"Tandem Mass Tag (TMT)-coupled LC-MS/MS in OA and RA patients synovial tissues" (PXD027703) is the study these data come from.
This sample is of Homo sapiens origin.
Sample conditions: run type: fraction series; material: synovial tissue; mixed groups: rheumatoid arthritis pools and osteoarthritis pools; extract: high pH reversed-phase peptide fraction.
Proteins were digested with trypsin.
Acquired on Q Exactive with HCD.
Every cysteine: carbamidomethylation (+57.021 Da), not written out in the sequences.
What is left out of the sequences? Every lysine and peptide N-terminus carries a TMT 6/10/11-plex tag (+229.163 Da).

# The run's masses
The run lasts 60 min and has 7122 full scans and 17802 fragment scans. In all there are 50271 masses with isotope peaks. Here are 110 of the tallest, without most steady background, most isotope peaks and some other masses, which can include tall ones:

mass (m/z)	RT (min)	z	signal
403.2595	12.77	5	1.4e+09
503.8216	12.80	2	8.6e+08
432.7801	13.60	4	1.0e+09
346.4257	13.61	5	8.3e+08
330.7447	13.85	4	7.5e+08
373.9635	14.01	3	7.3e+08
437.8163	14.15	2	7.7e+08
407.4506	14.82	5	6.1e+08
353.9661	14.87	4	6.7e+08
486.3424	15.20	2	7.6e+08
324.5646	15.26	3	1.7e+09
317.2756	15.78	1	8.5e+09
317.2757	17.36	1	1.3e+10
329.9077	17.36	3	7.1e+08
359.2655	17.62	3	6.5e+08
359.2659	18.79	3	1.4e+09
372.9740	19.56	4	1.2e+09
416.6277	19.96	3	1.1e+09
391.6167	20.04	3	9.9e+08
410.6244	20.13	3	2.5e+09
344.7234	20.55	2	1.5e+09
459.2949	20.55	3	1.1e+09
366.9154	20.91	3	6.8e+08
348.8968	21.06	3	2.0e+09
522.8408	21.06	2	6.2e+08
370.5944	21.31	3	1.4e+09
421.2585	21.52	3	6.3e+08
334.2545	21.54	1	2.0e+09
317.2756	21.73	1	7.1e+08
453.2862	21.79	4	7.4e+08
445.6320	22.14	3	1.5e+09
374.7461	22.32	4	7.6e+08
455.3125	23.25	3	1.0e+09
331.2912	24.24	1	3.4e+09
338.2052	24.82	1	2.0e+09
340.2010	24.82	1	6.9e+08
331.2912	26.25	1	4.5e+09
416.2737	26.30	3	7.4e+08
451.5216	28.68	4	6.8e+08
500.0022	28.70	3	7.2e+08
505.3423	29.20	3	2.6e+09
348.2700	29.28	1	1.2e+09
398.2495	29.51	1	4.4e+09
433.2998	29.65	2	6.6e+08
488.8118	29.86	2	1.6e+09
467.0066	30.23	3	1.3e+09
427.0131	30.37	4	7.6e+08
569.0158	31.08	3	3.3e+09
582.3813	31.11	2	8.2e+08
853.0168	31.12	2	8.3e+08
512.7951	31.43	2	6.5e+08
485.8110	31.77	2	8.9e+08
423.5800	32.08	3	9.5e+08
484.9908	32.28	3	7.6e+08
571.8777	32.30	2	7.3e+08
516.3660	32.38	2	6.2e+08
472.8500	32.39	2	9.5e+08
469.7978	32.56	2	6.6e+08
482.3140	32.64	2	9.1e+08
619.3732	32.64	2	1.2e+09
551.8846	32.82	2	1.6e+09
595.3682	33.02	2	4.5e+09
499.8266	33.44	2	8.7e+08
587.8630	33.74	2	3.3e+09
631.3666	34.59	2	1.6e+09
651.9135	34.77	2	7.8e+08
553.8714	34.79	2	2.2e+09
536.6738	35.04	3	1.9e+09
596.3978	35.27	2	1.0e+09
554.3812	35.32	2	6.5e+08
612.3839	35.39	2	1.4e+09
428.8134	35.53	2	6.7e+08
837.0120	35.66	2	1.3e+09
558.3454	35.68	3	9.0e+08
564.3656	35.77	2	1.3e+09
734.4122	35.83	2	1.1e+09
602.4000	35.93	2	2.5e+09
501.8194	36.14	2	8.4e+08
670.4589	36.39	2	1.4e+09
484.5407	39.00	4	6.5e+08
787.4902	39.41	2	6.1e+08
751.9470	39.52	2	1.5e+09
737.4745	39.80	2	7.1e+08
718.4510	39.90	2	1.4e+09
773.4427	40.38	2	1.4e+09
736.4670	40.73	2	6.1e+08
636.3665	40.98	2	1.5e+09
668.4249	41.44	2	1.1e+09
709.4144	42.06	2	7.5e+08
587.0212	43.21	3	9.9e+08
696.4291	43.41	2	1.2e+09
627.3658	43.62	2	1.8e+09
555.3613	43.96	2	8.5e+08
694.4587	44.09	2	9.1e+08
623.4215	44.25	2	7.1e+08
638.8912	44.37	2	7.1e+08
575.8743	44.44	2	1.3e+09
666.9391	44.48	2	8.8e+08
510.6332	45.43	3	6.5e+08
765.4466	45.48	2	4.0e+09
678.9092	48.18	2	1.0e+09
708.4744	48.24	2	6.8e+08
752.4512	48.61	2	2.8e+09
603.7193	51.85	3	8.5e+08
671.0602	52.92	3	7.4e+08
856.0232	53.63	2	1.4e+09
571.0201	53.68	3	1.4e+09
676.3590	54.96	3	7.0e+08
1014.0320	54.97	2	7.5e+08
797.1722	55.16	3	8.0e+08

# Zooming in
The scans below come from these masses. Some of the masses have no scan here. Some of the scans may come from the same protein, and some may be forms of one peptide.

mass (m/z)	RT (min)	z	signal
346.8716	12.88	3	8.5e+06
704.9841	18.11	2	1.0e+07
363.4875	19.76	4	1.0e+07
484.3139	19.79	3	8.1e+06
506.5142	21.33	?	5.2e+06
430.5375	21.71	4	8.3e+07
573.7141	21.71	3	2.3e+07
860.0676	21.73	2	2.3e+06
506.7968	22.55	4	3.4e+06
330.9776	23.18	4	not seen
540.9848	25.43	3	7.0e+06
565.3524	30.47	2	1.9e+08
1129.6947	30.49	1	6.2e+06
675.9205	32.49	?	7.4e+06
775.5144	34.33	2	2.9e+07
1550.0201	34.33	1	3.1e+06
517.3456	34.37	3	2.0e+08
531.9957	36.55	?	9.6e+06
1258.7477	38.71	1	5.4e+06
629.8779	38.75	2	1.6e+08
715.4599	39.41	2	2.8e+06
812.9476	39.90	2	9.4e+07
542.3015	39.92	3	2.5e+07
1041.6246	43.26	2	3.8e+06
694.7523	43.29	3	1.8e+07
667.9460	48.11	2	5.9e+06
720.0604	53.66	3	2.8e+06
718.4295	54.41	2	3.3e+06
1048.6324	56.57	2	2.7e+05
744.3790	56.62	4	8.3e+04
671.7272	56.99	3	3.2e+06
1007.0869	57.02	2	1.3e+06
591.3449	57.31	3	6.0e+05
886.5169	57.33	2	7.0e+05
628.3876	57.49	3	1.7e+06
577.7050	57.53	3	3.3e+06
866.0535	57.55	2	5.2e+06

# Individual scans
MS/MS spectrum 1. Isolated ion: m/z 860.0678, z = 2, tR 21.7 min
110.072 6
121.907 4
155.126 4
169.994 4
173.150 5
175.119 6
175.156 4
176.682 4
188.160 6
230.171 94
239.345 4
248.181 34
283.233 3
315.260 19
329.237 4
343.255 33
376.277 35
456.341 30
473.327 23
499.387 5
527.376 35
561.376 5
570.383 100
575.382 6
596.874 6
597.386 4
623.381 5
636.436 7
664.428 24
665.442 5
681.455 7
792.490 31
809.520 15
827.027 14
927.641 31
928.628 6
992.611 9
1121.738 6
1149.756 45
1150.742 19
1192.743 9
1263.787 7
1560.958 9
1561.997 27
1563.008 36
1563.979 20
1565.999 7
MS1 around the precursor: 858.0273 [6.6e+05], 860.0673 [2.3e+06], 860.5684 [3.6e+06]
ID: LLAHQKPPK
Match confidence: 99%
From: ATP-dependent 6-phosphofructokinase, liver type (PFKL, P17858)
What each peak is: 570.38 [y3] | 230.17 [whole tag] | 1149.76 [b6] | 527.38 [b3] | 376.28 [y1] | 343.26 [b1] | 792.49 [b5] | 927.64 [y4] | 456.34 [b2] | 664.43 [b4] | 473.33 [y2] | 315.26 [a1] | 1192.74 [y6] | 1263.79 [y7] | 636.44 [a4] | 575.38 [b6^2] | 596.87 [y6^2] | 110.07 [imm(H)] | 499.39 [a3] | 623.38 [internal-HQK]

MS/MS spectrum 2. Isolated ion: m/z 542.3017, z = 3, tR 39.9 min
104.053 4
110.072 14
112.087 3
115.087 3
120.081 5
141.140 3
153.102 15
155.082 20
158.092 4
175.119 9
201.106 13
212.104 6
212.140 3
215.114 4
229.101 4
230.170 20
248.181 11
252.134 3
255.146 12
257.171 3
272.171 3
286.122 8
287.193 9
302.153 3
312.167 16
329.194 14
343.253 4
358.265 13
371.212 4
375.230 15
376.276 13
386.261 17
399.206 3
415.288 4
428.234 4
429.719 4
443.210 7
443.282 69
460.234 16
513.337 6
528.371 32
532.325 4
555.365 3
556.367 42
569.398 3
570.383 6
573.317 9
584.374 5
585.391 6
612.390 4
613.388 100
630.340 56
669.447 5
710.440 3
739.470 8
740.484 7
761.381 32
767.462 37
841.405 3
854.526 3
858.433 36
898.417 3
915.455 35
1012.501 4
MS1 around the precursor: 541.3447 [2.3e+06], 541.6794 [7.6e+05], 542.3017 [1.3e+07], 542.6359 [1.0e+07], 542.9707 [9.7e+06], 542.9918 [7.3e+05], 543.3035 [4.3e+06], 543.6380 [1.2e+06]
ID: GVGLGPGPMGLMGPR
Match confidence: 99%
From: Collagen alpha-2(I) chain (COL1A2, P08123)
What each peak is: 613.39 [b5] | 443.28 [b3] | 630.34 [y6] | 556.37 [b4] | 767.46 [b7] | 858.43 [y8] | 915.46 [y9] | 761.38 [y7] | 528.37 [a4] | 155.08 [internal-GP] | 230.17 [whole tag] | 386.26 [b2] | 312.17 [y3-NH3] | 460.23 [y4] | 329.19 [y3] | 358.27 [a2] | 201.11 [internal-PM-CO] | 255.15 [y2-NH3] | 175.12 [y1] | 287.19 [b1] | 573.32 [y5] | 286.12 [internal-GPM] | 739.47 [a7] | 443.21 [y4-NH3] | 585.39 [a5] | 212.10 [internal-GPG] | 229.10 [internal-PM] | 1012.50 [y10] | 158.09 [y1-NH3] | 415.29 [a3] | 429.72 [y8^2] | 104.05 [imm(M)] | 272.17 [y2] | 252.13 [internal-PGP] | 710.44 [b6] | 399.21 [internal-PMGL] | 302.15 [internal-MGL] | 841.41 [y8-NH3] | 112.09 [imm(R-NH3)]

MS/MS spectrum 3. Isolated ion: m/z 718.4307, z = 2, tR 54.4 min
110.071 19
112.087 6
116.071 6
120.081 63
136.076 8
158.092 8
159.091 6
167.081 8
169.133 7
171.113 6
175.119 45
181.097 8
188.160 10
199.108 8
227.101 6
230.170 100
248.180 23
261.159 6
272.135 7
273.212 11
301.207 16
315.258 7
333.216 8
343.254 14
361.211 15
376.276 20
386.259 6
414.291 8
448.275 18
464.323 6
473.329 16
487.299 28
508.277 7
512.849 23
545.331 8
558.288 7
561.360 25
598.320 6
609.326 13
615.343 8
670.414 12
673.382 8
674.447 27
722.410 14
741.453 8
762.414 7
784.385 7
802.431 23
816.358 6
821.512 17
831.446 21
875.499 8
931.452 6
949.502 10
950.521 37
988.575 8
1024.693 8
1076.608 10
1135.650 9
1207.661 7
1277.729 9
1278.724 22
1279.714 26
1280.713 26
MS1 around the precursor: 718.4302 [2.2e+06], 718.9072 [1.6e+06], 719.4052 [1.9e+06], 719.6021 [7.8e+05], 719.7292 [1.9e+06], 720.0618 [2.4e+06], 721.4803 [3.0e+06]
ID: AFLLFPTIER
Match confidence: 90%
From: Lipid droplet-associated hydrolase (LDAH, Q9H6V9)
What each peak is: 230.17 [whole tag] | 120.08 [imm(F)] | 175.12 [y1] | 674.45 [b4] | 561.36 [b3] | 448.28 [b2] | 821.51 [b5] | 301.21 [b1] | 273.21 [a1] | 1135.65 [y9] | 158.09 [y1-NH3] | 875.50 [y7] | 615.34 [y5] | 988.58 [y8] | 762.41 [y6] | 112.09 [imm(R-NH3)] | 598.32 [y5-NH3]

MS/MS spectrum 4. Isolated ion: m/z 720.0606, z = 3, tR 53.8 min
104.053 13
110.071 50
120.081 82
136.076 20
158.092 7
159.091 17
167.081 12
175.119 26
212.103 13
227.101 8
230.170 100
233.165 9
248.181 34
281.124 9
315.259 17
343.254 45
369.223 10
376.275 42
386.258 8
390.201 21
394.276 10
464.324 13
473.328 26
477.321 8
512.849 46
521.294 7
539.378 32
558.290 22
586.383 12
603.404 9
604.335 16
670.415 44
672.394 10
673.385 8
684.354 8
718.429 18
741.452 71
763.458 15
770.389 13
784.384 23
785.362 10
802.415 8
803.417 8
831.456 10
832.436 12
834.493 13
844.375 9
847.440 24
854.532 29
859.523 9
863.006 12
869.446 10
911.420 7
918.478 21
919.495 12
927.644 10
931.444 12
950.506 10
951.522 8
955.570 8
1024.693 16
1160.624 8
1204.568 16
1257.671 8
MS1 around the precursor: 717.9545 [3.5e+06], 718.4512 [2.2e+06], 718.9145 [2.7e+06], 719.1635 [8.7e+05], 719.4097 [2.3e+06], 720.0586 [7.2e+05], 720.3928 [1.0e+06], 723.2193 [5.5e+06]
ID: IPVMALVGNDAGWTQISR via the M+1 peak
Match confidence: 99%
From: 2-hydroxyacyl-CoA lyase 2 (ILVBL, A1L0T0)
What each peak is: 230.17 [whole tag] | 741.45 [b5] | 343.25 [b1] | 670.42 [b4] | 539.38 [b3] | 854.53 [b6] | 175.12 [y1] | 847.44 [y7] | 918.48 [y8] | 315.26 [a1] | 159.09 [imm(W)] | 1204.57 [y11] | 604.34 [y5] | 104.05 [imm(M)] | 158.09 [y1-NH3]

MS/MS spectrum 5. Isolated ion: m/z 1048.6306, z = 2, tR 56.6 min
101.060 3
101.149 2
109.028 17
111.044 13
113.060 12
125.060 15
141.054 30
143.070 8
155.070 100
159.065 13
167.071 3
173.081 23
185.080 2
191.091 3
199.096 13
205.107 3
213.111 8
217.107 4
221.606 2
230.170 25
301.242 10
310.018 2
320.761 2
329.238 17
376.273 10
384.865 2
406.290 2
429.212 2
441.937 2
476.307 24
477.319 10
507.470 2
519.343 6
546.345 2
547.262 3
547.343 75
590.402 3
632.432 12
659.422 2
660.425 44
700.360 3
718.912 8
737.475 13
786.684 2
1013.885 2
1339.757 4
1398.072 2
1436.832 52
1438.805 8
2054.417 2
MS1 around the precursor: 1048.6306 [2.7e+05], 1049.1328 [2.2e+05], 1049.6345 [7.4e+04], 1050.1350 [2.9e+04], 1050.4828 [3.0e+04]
ID: VFAIPPSFASIFLTK
Match confidence: 99%
From: Immunoglobulin heavy constant mu (IGHM, P01871) (or a close relative)
What each peak is: 547.34 [b3] | 1436.83 [y11] | 660.43 [b4] | 230.17 [whole tag] | 476.31 [b2] | 329.24 [b1] | 737.48 [y4] | 632.43 [a4] | 477.32 [y2] | 376.27 [y1] | 301.24 [a1] | 718.91 [y11^2] | 519.34 [a3] | 1339.76 [y10] | 590.40 [y3] | 429.21 [internal-PPSF]

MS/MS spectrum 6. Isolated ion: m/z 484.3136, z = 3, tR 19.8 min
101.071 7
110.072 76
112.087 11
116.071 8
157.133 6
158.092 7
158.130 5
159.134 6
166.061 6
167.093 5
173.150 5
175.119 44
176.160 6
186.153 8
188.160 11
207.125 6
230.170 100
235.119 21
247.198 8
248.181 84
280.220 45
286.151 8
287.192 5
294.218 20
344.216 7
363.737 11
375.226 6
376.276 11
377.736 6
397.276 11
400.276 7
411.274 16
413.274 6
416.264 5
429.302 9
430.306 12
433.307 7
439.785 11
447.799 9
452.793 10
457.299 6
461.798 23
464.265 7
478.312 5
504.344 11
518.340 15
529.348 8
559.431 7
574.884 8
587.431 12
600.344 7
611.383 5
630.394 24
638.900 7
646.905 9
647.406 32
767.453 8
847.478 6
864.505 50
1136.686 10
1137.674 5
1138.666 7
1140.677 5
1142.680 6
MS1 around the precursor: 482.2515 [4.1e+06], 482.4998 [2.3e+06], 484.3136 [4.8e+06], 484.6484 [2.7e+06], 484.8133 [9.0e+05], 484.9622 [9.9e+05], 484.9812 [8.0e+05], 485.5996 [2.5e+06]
ID: KPHTLLQR
Match confidence: 99%
From: GMP synthase [glutamine-hydrolyzing] (GMPS, P49915)
What each peak is: 230.17 [whole tag] | 110.07 [imm(H)] | 864.51 [y7] | 175.12 [y1] | 630.39 [y5] | 461.80 [b4^2] | 294.22 [b1^2] | 411.27 [b3^2] | 518.34 [b5^2] | 587.43 [b1] | 112.09 [imm(R-NH3)] | 452.79 [b4-H2O^2] | 574.88 [b6^2] | 529.35 [y4] | 286.15 [y2-NH3] | 767.45 [y6] | 158.09 [y1-NH3] | 101.07 [imm(Q)] | 559.43 [a1] | 847.48 [y7-NH3] | 375.23 [y6-H2O^2] | 416.26 [y3] | 478.31 [precursor-H2O^3]

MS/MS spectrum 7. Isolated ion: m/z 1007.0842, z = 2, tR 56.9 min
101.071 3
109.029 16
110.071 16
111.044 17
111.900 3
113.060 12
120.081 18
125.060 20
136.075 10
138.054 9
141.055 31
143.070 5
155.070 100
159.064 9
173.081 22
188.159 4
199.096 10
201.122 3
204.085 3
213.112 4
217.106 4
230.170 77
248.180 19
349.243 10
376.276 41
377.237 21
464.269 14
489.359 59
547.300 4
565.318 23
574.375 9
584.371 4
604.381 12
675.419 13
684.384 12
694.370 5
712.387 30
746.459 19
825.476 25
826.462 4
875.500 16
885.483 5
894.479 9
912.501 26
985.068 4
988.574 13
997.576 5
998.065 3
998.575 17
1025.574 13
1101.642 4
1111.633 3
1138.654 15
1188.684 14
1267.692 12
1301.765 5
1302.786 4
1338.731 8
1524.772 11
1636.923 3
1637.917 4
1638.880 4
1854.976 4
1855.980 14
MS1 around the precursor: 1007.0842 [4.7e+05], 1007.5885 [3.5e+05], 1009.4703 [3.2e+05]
ID: FSTFLSLLEAADLK
Match confidence: 99%
From: Periostin (POSTN, Q15063)
What each peak is: 230.17 [whole tag] | 489.36 [y2] | 376.28 [y1] | 712.39 [b4] | 912.50 [b6] | 825.48 [b5] | 565.32 [b3] | 377.24 [b1] | 746.46 [y5] | 120.08 [imm(F)] | 998.58 [precursor-NH3^2] | 875.50 [y6] | 1138.65 [b8] | 464.27 [b2] | 1188.68 [y9] | 1025.57 [b7] | 988.57 [y7] | 675.42 [y4] | 1267.69 [b9] | 684.38 [a4] | 604.38 [y3] | 349.24 [a1] | 894.48 [b6-H2O] | 1338.73 [b10] | 1301.77 [y10] | 694.37 [b4-H2O] | 1637.92 [b13] | 547.30 [b3-H2O] | 201.12 [internal-LS] | 998.07 [precursor-H2O^2] | 1636.92 [y13]

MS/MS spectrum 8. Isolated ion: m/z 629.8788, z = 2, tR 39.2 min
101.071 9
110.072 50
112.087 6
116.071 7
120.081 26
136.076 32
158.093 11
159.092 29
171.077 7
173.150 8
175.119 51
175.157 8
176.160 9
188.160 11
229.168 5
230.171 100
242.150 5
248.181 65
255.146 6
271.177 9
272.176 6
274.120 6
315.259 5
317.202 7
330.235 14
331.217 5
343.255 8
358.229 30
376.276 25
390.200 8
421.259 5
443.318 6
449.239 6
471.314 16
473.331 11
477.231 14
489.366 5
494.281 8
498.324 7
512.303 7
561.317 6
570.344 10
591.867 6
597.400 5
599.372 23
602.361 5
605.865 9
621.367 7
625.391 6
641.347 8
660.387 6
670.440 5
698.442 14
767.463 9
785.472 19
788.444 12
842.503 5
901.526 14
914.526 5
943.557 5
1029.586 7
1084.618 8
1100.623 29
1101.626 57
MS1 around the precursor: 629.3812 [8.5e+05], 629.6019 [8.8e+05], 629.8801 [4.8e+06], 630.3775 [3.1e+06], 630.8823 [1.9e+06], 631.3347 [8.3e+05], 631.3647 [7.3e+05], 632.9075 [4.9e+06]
ID: QIQVSWLR
Match confidence: 99%
From: Immunoglobulin heavy constant mu (IGHM, P01871)
What each peak is: 230.17 [whole tag] | 175.12 [y1] | 358.23 [b1] | 159.09 [imm(W)] | 599.37 [b3] | 785.47 [b5] | 471.31 [b2] | 901.53 [y7] | 698.44 [b4] | 330.24 [a1] | 788.44 [y6] | 158.09 [y1-NH3] | 101.07 [imm(Q)] | 767.46 [b5-H2O] | 271.18 [y2-NH3] | 621.37 [precursor-NH3^2] | 660.39 [y5] | 112.09 [imm(R-NH3)] | 561.32 [y4] | 443.32 [a2]

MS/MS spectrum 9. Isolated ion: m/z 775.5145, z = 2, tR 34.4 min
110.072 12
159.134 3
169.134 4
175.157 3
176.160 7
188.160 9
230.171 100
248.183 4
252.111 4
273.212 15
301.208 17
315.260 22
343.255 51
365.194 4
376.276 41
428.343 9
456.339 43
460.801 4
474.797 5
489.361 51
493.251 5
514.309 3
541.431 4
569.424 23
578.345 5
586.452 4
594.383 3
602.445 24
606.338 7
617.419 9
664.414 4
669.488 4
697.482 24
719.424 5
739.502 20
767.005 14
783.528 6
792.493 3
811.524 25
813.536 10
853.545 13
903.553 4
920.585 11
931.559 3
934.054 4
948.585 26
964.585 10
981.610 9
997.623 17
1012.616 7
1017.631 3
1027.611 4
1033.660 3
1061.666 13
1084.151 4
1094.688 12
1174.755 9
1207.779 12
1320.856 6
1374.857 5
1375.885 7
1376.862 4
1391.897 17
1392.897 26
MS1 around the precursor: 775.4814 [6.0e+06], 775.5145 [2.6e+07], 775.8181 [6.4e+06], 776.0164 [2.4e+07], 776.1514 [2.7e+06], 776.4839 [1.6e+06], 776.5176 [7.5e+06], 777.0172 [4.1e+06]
ID: LILQNHILK
Match confidence: 99%
From: Periostin (POSTN, Q15063)
What each peak is: 230.17 [whole tag] | 343.26 [b1] | 489.36 [y2] | 456.34 [b2] | 376.28 [y1] | 948.59 [b6] | 811.52 [b5] | 602.45 [y3] | 697.48 [b4] | 569.42 [b3] | 315.26 [a1] | 739.50 [y4] | 767.01 [precursor-NH3^2] | 1061.67 [b7] | 853.55 [y5] | 110.07 [imm(H)] | 1094.69 [y7] | 1207.78 [y8] | 920.59 [a6] | 964.59 [y6-NH3] | 428.34 [a2] | 981.61 [y6] | 1174.76 [b8] | 783.53 [a5] | 493.25 [internal-LQNH] | 474.80 [b6^2] | 669.49 [a4] | 541.43 [a3] | 365.19 [internal-NHI] | 252.11 [internal-NH] | 931.56 [b6-NH3]

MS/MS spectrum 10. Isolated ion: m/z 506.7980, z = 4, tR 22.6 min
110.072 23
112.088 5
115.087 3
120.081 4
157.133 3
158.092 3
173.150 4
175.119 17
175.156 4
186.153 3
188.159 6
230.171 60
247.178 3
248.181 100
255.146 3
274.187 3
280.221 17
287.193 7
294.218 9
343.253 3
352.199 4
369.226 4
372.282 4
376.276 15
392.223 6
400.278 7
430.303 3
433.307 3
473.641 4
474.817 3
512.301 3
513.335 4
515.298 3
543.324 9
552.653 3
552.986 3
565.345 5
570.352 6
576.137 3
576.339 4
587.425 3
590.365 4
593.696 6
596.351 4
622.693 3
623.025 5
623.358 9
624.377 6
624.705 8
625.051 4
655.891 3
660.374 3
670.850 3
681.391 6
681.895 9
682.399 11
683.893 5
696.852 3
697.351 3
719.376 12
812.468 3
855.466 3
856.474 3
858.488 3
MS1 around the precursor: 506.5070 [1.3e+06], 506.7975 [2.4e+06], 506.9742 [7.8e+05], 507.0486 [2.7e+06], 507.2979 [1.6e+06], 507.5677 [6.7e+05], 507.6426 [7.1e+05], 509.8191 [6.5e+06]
ID: KPPMNSMR[Dimethyl]GGLPPR
Match confidence: 35%
From: RNA-binding protein EWS (EWSR1, Q01844), if the peptide is right
What each peak is: 230.17 [whole tag] | 175.12 [y1] | 719.38 [y13^2] | 294.22 [b1^2] | 112.09 [imm(R-NH3)] | 352.20 [y3-NH3] | 369.23 [y3] | 596.35 [y6] | 158.09 [y1-NH3] | 587.43 [b1] | 255.15 [y2-NH3] | 552.99 [b11^3 isotope] | 670.85 [y12^2] | 552.65 [b11^3]

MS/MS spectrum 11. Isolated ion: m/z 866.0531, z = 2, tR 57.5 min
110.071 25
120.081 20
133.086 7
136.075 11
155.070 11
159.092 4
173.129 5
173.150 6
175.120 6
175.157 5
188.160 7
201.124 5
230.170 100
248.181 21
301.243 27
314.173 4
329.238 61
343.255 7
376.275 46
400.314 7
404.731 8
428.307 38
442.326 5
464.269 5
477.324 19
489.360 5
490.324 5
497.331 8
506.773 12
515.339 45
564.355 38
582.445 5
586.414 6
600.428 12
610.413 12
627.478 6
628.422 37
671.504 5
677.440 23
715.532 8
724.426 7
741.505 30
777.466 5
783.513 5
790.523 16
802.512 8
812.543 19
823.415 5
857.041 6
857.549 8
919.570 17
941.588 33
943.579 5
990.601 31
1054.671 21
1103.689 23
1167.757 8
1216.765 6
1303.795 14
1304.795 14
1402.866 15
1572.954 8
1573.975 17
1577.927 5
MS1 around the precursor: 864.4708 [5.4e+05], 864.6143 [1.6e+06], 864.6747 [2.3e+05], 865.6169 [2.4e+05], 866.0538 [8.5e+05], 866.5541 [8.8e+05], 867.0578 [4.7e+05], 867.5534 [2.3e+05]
ID: VVSIIAELLSTK
Match confidence: 99%
From: Unconventional myosin-Id (MYO1D, O94832)
What each peak is: 230.17 [whole tag] | 329.24 [b1] | 376.28 [y1] | 515.34 [b3] | 428.31 [b2] | 564.36 [y3] | 628.42 [b4] | 941.59 [b7] | 990.60 [y7] | 741.51 [b5] | 301.24 [a1] | 677.44 [y4] | 1103.69 [y8] | 1054.67 [b8] | 812.54 [b6] | 477.32 [y2] | 919.57 [y6] | 790.52 [y5] | 1402.87 [y11] | 1304.80 [y10 isotope] | 1303.80 [y10] | 610.41 [b4-H2O] | 600.43 [a4] | 1167.76 [b9] | 857.55 [precursor-NH3^2] | 497.33 [b3-H2O] | 400.31 [a2] | 1216.77 [y9] | 857.04 [precursor-H2O^2] | 173.13 [internal-SI-CO] | 201.12 [internal-SI] | 314.17 [internal-IAE]

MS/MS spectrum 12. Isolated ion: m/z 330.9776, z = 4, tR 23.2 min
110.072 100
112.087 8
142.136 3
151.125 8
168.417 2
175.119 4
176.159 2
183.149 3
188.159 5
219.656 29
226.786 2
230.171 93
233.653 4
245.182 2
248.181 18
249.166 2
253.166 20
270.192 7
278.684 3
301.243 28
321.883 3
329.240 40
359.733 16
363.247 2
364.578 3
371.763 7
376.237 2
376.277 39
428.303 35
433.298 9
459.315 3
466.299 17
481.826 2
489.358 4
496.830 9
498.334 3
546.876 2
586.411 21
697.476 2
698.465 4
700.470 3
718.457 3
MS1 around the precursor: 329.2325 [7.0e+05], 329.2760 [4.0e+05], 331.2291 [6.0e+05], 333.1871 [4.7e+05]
ID: VHLRPLK
Match confidence: 99%
From: Mitochondrial inner membrane m-AAA protease component AFG3L2 (AFG3L2, Q9Y4W6)
What each peak is: 110.07 [imm(H)] | 230.17 [whole tag] | 329.24 [b1] | 376.28 [y1] | 428.30 [y5^2] | 301.24 [a1] | 586.41 [y3] | 466.30 [b2] | 359.73 [b4-NH3^2] | 496.83 [y6^2] | 112.09 [imm(R-NH3)] | 270.19 [internal-LR] | 371.76 [y4^2] | 233.65 [b2^2] | 489.36 [y2] | 718.46 [b4-NH3] | 363.25 [y4-NH3^2] | 245.18 [y2^2]

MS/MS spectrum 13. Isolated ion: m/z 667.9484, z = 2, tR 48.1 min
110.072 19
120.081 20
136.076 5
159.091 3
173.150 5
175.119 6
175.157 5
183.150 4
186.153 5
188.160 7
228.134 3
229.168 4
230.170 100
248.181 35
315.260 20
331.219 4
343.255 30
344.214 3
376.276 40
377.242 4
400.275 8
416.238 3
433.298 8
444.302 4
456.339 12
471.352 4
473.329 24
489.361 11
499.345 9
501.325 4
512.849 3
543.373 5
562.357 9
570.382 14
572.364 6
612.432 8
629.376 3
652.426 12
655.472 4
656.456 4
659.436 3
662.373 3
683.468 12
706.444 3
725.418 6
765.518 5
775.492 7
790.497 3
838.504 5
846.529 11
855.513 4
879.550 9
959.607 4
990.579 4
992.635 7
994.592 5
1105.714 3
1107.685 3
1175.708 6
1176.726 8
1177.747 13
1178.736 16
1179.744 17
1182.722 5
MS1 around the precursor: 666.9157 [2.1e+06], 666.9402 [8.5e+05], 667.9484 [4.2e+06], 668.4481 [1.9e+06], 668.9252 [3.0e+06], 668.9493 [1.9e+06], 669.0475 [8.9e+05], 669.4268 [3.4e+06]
ID: LLNLYIK
Match confidence: 99%
From: CLIP-associating protein 1 (CLASP1, Q7Z460) (or a close relative)
What each peak is: 230.17 [whole tag] | 376.28 [y1] | 343.26 [b1] | 315.26 [a1] | 570.38 [b3] | 456.34 [b2] | 683.47 [b4] | 652.43 [y3] | 489.36 [y2] | 846.53 [b5] | 879.55 [y5] | 992.64 [y6] | 136.08 [imm(Y)] | 959.61 [b6] | 471.35 [y2-H2O] | 655.47 [a4] | 659.44 [precursor-NH3^2]
Another precursor seems to contribute: LGVLYWK (2+, m/z 668.92): 400.28 [b2] | 499.35 [b3] | 562.36 [y2] | 612.43 [b4] | 725.42 [y3] | 775.49 [b5] | 838.50 [y4] | 994.59 [y6]

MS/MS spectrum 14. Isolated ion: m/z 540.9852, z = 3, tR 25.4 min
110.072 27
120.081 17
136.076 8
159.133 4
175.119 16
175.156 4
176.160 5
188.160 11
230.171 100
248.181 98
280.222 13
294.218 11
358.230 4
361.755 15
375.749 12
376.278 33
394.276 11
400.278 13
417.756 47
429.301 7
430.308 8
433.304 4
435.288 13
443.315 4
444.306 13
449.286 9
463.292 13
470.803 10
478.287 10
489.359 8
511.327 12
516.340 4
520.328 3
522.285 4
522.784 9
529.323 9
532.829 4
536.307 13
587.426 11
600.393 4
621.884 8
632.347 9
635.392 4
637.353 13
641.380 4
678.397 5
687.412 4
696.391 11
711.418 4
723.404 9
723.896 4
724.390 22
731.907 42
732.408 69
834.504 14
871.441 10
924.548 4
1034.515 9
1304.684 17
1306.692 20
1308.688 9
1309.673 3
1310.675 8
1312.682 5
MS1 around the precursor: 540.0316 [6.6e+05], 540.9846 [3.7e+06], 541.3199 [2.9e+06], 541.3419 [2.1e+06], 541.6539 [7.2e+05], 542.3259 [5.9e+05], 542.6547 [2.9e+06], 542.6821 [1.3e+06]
ID: KYFSTCK
Match confidence: 99%
From: Periostin (POSTN, Q15063)
What each peak is: 230.17 [whole tag] | 376.28 [y1] | 724.39 [y4] | 120.08 [imm(F)] | 536.31 [y2] | 637.35 [y3] | 375.75 [b2^2] | 587.43 [b1] | 294.22 [b1^2] | 871.44 [y5] | 449.29 [b3^2] | 1034.52 [y6] | 136.08 [imm(Y)]

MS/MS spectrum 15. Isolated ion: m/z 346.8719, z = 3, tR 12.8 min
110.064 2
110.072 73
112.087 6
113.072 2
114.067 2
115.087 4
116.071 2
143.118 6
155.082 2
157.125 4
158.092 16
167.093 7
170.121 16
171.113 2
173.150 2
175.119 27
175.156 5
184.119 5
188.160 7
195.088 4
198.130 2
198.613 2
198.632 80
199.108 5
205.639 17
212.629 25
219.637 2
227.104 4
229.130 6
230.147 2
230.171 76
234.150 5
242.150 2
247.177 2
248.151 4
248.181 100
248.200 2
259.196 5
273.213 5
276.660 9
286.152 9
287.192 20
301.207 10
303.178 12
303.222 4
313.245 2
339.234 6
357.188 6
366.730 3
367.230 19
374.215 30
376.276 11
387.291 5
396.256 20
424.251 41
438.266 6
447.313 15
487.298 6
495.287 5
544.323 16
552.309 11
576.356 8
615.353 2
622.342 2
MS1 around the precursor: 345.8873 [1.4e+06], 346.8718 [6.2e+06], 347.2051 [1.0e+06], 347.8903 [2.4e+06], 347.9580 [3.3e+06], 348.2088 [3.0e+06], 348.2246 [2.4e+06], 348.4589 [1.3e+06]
ID: GHAGLAGAR
Match confidence: 99%
From: Collagen alpha-2(I) chain (COL1A2, P08123)
What each peak is: 230.17 [whole tag] | 110.07 [imm(H)] | 424.25 [b2] | 374.22 [y4] | 175.12 [y1] | 212.63 [b2^2] | 287.19 [b1] | 396.26 [a2] | 158.09 [y1-NH3] | 544.32 [y6] | 303.18 [y3] | 552.31 [b4] | 286.15 [y3-NH3] | 276.66 [b4^2] | 357.19 [y4-NH3] | 229.13 [y2-NH3] | 143.12 [internal-GL-CO] | 487.30 [y5] | 112.09 [imm(R-NH3)] | 259.20 [a1] | 495.29 [b3] | 248.15 [b3^2] | 615.35 [y7] | 242.15 [internal-AGL] | 171.11 [internal-GL]

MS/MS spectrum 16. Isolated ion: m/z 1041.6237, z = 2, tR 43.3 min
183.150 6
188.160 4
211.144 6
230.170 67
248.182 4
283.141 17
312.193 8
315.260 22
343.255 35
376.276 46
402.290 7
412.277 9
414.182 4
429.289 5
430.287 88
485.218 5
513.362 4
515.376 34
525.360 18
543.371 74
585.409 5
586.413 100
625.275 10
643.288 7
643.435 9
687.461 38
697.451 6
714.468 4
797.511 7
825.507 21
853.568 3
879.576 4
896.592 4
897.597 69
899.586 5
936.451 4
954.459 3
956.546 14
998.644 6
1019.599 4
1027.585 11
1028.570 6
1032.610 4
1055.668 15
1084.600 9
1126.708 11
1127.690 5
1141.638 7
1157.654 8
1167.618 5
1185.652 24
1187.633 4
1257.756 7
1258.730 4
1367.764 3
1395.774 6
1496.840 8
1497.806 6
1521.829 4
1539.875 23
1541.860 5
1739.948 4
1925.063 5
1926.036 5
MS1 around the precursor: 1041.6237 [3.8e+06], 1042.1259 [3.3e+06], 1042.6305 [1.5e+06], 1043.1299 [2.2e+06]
ID: ISLPGQMAGTPITPLK
Match confidence: 99%
From: Golgi reassembly-stacking protein 2 (GORASP2, Q9H8Y8)
What each peak is: 586.41 [y3] | 430.29 [b2] | 543.37 [b3] | 897.60 [y6] | 230.17 [whole tag] | 376.28 [y1] | 687.46 [y4] | 343.26 [b1] | 515.38 [a3] | 1185.65 [b10] | 1539.88 [y13] | 315.26 [a1] | 825.51 [b6] | 525.36 [b3-H2O] | 283.14 [internal-PGQ] | 1055.67 [y8] | 956.55 [b7] | 1027.59 [b8] | 1126.71 [y9] | 412.28 [b2-H2O] | 1084.60 [b9] | 312.19 [internal-TPI] | 1496.84 [b13] | 1157.65 [a10] | 1257.76 [y10] | 402.29 [a2] | 797.51 [a6] | 697.45 [b5] | 998.64 [y7] | 211.14 [internal-LP] | 183.15 [internal-LP-CO] | 485.22 [internal-PGQMA] | 414.18 [internal-PGQM] | 1032.61 [precursor-H2O^2]

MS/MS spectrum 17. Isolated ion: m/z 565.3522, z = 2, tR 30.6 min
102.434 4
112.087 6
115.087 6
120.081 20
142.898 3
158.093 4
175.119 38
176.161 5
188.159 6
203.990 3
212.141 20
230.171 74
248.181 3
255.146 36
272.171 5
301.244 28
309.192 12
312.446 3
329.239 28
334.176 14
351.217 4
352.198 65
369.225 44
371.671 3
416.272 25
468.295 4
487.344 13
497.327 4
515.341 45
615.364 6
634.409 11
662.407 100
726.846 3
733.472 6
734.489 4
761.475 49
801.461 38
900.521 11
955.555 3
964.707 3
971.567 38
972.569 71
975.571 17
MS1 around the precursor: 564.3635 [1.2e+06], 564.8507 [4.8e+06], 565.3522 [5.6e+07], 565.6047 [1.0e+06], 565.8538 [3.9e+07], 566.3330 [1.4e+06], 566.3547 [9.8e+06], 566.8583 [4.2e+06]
ID: VSVFVPPR
Match confidence: 99%
From: Immunoglobulin heavy constant mu (IGHM, P01871) (or a close relative)
What each peak is: 662.41 [b4] | 230.17 [whole tag] | 352.20 [y3-NH3] | 761.48 [b5] | 515.34 [b3] | 369.23 [y3] | 801.46 [y7] | 175.12 [y1] | 255.15 [y2-NH3] | 301.24 [a1] | 329.24 [b1] | 416.27 [b2] | 120.08 [imm(F)] | 334.18 [internal-SVF] | 487.34 [a3] | 634.41 [a4] | 615.36 [y5] | 112.09 [imm(R-NH3)] | 272.17 [y2] | 468.30 [y4] | 158.09 [y1-NH3] | 351.22 [y3-H2O] | 497.33 [b3-H2O]

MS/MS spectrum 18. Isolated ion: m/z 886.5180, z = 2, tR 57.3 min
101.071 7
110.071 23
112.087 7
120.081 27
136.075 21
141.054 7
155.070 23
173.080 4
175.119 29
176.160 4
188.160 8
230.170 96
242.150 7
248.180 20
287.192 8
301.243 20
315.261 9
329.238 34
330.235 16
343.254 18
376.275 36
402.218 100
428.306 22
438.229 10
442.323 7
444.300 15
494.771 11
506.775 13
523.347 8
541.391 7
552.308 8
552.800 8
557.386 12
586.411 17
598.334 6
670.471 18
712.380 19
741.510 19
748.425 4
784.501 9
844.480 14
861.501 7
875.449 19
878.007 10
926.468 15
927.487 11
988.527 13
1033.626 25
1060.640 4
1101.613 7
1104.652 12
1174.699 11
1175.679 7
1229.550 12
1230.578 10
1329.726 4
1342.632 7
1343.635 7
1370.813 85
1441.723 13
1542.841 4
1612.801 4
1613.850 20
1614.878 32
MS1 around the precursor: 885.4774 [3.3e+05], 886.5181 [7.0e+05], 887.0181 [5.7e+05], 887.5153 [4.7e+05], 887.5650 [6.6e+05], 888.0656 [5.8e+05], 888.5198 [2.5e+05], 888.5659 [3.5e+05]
ID: GDPVNYILQVLVGR
Match confidence: 99%
From: Fibronectin type III domain-containing protein 3B (FNDC3B, Q53EP0)
What each peak is: 402.22 [b2] | 230.17 [whole tag] | 1370.81 [y12] | 175.12 [y1] | 136.08 [imm(Y)] | 712.38 [b5] | 875.45 [b6] | 988.53 [b7] | 1174.70 [y10] | 878.01 [precursor-NH3^2] | 784.50 [y7] | 287.19 [b1] | 112.09 [imm(R-NH3)] | 1101.61 [b8] | 101.07 [imm(Q)] | 598.33 [b4] | 1060.64 [y9]

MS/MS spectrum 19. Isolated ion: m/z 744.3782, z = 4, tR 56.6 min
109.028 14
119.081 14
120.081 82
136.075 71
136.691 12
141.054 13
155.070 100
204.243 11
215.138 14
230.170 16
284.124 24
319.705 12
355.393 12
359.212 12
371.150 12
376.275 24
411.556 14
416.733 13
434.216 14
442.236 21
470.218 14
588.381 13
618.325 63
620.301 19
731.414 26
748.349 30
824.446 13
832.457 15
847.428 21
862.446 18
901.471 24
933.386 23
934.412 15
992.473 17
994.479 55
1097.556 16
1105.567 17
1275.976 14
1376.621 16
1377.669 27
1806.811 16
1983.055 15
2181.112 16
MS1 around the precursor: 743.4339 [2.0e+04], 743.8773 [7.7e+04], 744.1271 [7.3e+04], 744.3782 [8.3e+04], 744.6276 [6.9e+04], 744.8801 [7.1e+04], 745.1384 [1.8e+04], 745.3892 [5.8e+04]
ID: ESATITCLVTGFSPADVFVQWMQR via the M+2 peak
Match confidence: 90%
From: Immunoglobulin heavy constant mu (IGHM, P01871) (or a close relative)
What each peak is: 120.08 [imm(F)] | 618.33 [b4] | 994.48 [y7] | 748.35 [y5] | 731.41 [b5] | 284.12 [internal-PAD] | 847.43 [y6] | 620.30 [y4] | 992.47 [b7] | 1105.57 [b8] | 230.17 [whole tag] | 832.46 [b6] | 434.22 [y3] | 359.21 [b1]

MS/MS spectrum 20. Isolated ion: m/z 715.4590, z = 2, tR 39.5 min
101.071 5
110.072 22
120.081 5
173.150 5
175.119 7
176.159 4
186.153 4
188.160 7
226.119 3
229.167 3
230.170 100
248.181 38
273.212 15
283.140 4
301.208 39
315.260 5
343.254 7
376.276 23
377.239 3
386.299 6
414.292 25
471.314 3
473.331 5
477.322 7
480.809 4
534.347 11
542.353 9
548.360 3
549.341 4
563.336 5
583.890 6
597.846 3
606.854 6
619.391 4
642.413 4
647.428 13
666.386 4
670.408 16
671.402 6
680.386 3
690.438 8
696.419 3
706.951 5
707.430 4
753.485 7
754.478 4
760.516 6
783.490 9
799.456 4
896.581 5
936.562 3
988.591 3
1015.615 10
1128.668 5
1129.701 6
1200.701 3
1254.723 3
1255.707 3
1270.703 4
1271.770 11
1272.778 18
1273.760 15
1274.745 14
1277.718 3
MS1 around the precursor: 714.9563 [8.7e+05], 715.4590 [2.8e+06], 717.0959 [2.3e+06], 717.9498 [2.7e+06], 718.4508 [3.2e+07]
ID: ALQQILGTK
Match confidence: 99%
From: Periostin (POSTN, Q15063)
What each peak is: 230.17 [whole tag] | 301.21 [b1] | 414.29 [b2] | 376.28 [y1] | 670.41 [b4] | 273.21 [a1] | 647.43 [y4] | 534.35 [y3] | 542.35 [b3] | 783.49 [b5] | 477.32 [y2] | 386.30 [a2] | 760.52 [y5] | 1129.70 [y8] | 101.07 [imm(Q)] | 896.58 [b6] | 706.95 [precursor-NH3^2] | 642.41 [a4] | 936.56 [b7-NH3]

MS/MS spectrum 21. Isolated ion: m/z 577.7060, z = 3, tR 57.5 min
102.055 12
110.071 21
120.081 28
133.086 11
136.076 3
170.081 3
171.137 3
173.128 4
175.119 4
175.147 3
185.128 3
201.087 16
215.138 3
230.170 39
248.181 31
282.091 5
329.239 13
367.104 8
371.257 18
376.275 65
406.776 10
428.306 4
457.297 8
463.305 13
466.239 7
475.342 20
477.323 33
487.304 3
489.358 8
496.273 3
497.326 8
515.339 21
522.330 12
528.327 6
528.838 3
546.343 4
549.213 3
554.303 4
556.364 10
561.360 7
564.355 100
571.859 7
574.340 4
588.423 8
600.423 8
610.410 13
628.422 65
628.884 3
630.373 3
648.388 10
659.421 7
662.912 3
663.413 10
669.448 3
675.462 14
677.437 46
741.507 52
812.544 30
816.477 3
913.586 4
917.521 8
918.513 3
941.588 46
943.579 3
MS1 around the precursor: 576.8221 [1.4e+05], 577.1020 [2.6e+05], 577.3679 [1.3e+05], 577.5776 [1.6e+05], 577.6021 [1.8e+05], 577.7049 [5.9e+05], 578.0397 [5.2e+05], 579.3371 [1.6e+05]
The same neutral mass as scan 11, in a different charge state and at about the same time. Recurring here: scan 11's b4, b5, b6, b7, y1, y2, y3 and y4.
ID: VVSIIAELLSTK
Match confidence: 99%
From: Unconventional myosin-Id (MYO1D, O94832)
What each peak is: 564.36 [y3] | 628.42 [b4] | 376.28 [y1] | 741.51 [b5] | 677.44 [y4] | 941.59 [b7] | 230.17 [whole tag] | 477.32 [y2] | 812.54 [b6] | 515.34 [b3] | 201.09 [internal-AE] | 610.41 [b4-H2O] | 329.24 [b1] | 102.06 [imm(E)] | 497.33 [b3-H2O] | 546.34 [y3-H2O] | 913.59 [a7] | 428.31 [b2] | 185.13 [internal-IA]

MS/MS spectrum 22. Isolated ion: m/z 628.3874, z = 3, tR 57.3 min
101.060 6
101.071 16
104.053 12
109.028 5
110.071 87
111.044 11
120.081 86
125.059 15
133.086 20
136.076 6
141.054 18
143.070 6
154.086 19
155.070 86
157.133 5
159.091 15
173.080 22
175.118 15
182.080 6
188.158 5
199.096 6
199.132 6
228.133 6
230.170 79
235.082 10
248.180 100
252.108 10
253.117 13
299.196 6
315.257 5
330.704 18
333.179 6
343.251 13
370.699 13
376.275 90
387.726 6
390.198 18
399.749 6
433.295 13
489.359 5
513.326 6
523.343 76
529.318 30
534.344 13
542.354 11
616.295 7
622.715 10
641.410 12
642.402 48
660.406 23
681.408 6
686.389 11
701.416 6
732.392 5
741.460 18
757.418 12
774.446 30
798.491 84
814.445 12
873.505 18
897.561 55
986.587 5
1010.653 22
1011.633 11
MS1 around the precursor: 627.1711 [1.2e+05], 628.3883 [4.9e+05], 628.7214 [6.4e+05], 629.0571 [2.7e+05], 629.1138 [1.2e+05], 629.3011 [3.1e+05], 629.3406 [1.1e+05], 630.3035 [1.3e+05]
ID: IGELVGVLVNHFK
Match confidence: 99%
From: Unconventional myosin-Id (MYO1D, O94832)
What each peak is: 376.28 [y1] | 110.07 [imm(H)] | 120.08 [imm(F)] | 798.49 [b6] | 230.17 [whole tag] | 523.34 [y2] | 897.56 [b7] | 642.40 [b4] | 774.45 [y4] | 529.32 [b3] | 660.41 [y3] | 1010.65 [b8] | 873.51 [y5] | 330.70 [y3^2] | 343.25 [b1] | 757.42 [y4-NH3] | 622.72 [precursor-NH3^3] | 252.11 [internal-NH] | 387.73 [y4^2] | 986.59 [y6] | 315.26 [a1]

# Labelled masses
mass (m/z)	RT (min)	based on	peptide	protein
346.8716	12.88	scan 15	GHAGLAGAR	COL1A2
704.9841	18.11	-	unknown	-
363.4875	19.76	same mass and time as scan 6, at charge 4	KPHTLLQR	GMPS
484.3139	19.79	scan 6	KPHTLLQR	GMPS
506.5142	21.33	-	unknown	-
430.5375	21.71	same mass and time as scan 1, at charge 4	LLAHQKPPK	PFKL
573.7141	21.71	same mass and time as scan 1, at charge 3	LLAHQKPPK	PFKL
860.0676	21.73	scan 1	LLAHQKPPK	PFKL
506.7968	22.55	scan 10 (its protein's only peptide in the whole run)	KPPMNSMR[Dimethyl]GGLPPR (only a guess)	EWSR1, if the peptide is right (rests on one peptide)
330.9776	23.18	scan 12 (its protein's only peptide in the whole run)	VHLRPLK	AFG3L2 (rests on one peptide)
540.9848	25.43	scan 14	KYFSTCK	POSTN
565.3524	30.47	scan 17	VSVFVPPR	IGHM (or a close relative)
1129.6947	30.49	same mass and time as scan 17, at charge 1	VSVFVPPR	IGHM (or a close relative)
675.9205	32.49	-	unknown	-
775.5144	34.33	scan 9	LILQNHILK	POSTN
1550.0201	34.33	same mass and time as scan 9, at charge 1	LILQNHILK	POSTN
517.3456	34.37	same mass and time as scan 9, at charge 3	LILQNHILK	POSTN
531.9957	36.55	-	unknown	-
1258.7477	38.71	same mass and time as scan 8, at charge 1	QIQVSWLR	IGHM
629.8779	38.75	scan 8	QIQVSWLR	IGHM
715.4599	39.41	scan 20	ALQQILGTK	POSTN
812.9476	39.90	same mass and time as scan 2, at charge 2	GVGLGPGPMGLMGPR	COL1A2
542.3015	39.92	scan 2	GVGLGPGPMGLMGPR	COL1A2
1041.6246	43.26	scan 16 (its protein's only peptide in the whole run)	ISLPGQMAGTPITPLK	GORASP2 (rests on one peptide)
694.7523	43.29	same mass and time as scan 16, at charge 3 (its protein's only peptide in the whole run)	ISLPGQMAGTPITPLK	GORASP2 (rests on one peptide)
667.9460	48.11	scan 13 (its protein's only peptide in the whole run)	LLNLYIK	CLASP1 (or a close relative) (rests on one peptide)
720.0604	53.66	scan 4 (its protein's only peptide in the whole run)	IPVMALVGNDAGWTQISR via the M+1 peak	ILVBL (rests on one peptide)
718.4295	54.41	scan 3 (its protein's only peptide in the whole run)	AFLLFPTIER	LDAH (rests on one peptide)
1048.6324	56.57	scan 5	VFAIPPSFASIFLTK	IGHM (or a close relative)
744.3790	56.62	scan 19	ESATITCLVTGFSPADVFVQWMQR via the M+2 peak	IGHM (or a close relative)
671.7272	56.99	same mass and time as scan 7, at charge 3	FSTFLSLLEAADLK	POSTN
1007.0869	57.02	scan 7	FSTFLSLLEAADLK	POSTN
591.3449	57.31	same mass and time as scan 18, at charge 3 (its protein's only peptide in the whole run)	GDPVNYILQVLVGR	FNDC3B (rests on one peptide)
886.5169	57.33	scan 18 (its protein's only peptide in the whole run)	GDPVNYILQVLVGR	FNDC3B (rests on one peptide)
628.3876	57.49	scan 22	IGELVGVLVNHFK	MYO1D
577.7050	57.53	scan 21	VVSIIAELLSTK	MYO1D
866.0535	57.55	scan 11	VVSIIAELLSTK	MYO1D

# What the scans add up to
- Scans 2 and 15: 2 peptides of Collagen alpha-2(I) chain (COL1A2, P08123). These scans cover residues 85-99 and 511-519 of its 1366 residues.
- Scans 5, 8, 17 and 19: 4 peptides of Immunoglobulin heavy constant mu (IGHM, P01871). These scans cover residues 113-120, 143-150, 224-238 and 345-368 of its 474 residues. 3 of the peptides could also come from a close relative.
- Scans 7, 9, 14 and 20: 4 peptides of Periostin (POSTN, Q15063). These scans cover residues 45-53, 55-61, 427-435 and 509-522 of its 836 residues.
- Scans 11, 21 and 22: 2 peptides of Unconventional myosin-Id (MYO1D, O94832). These scans cover residues 296-307 and 942-954 of its 1006 residues.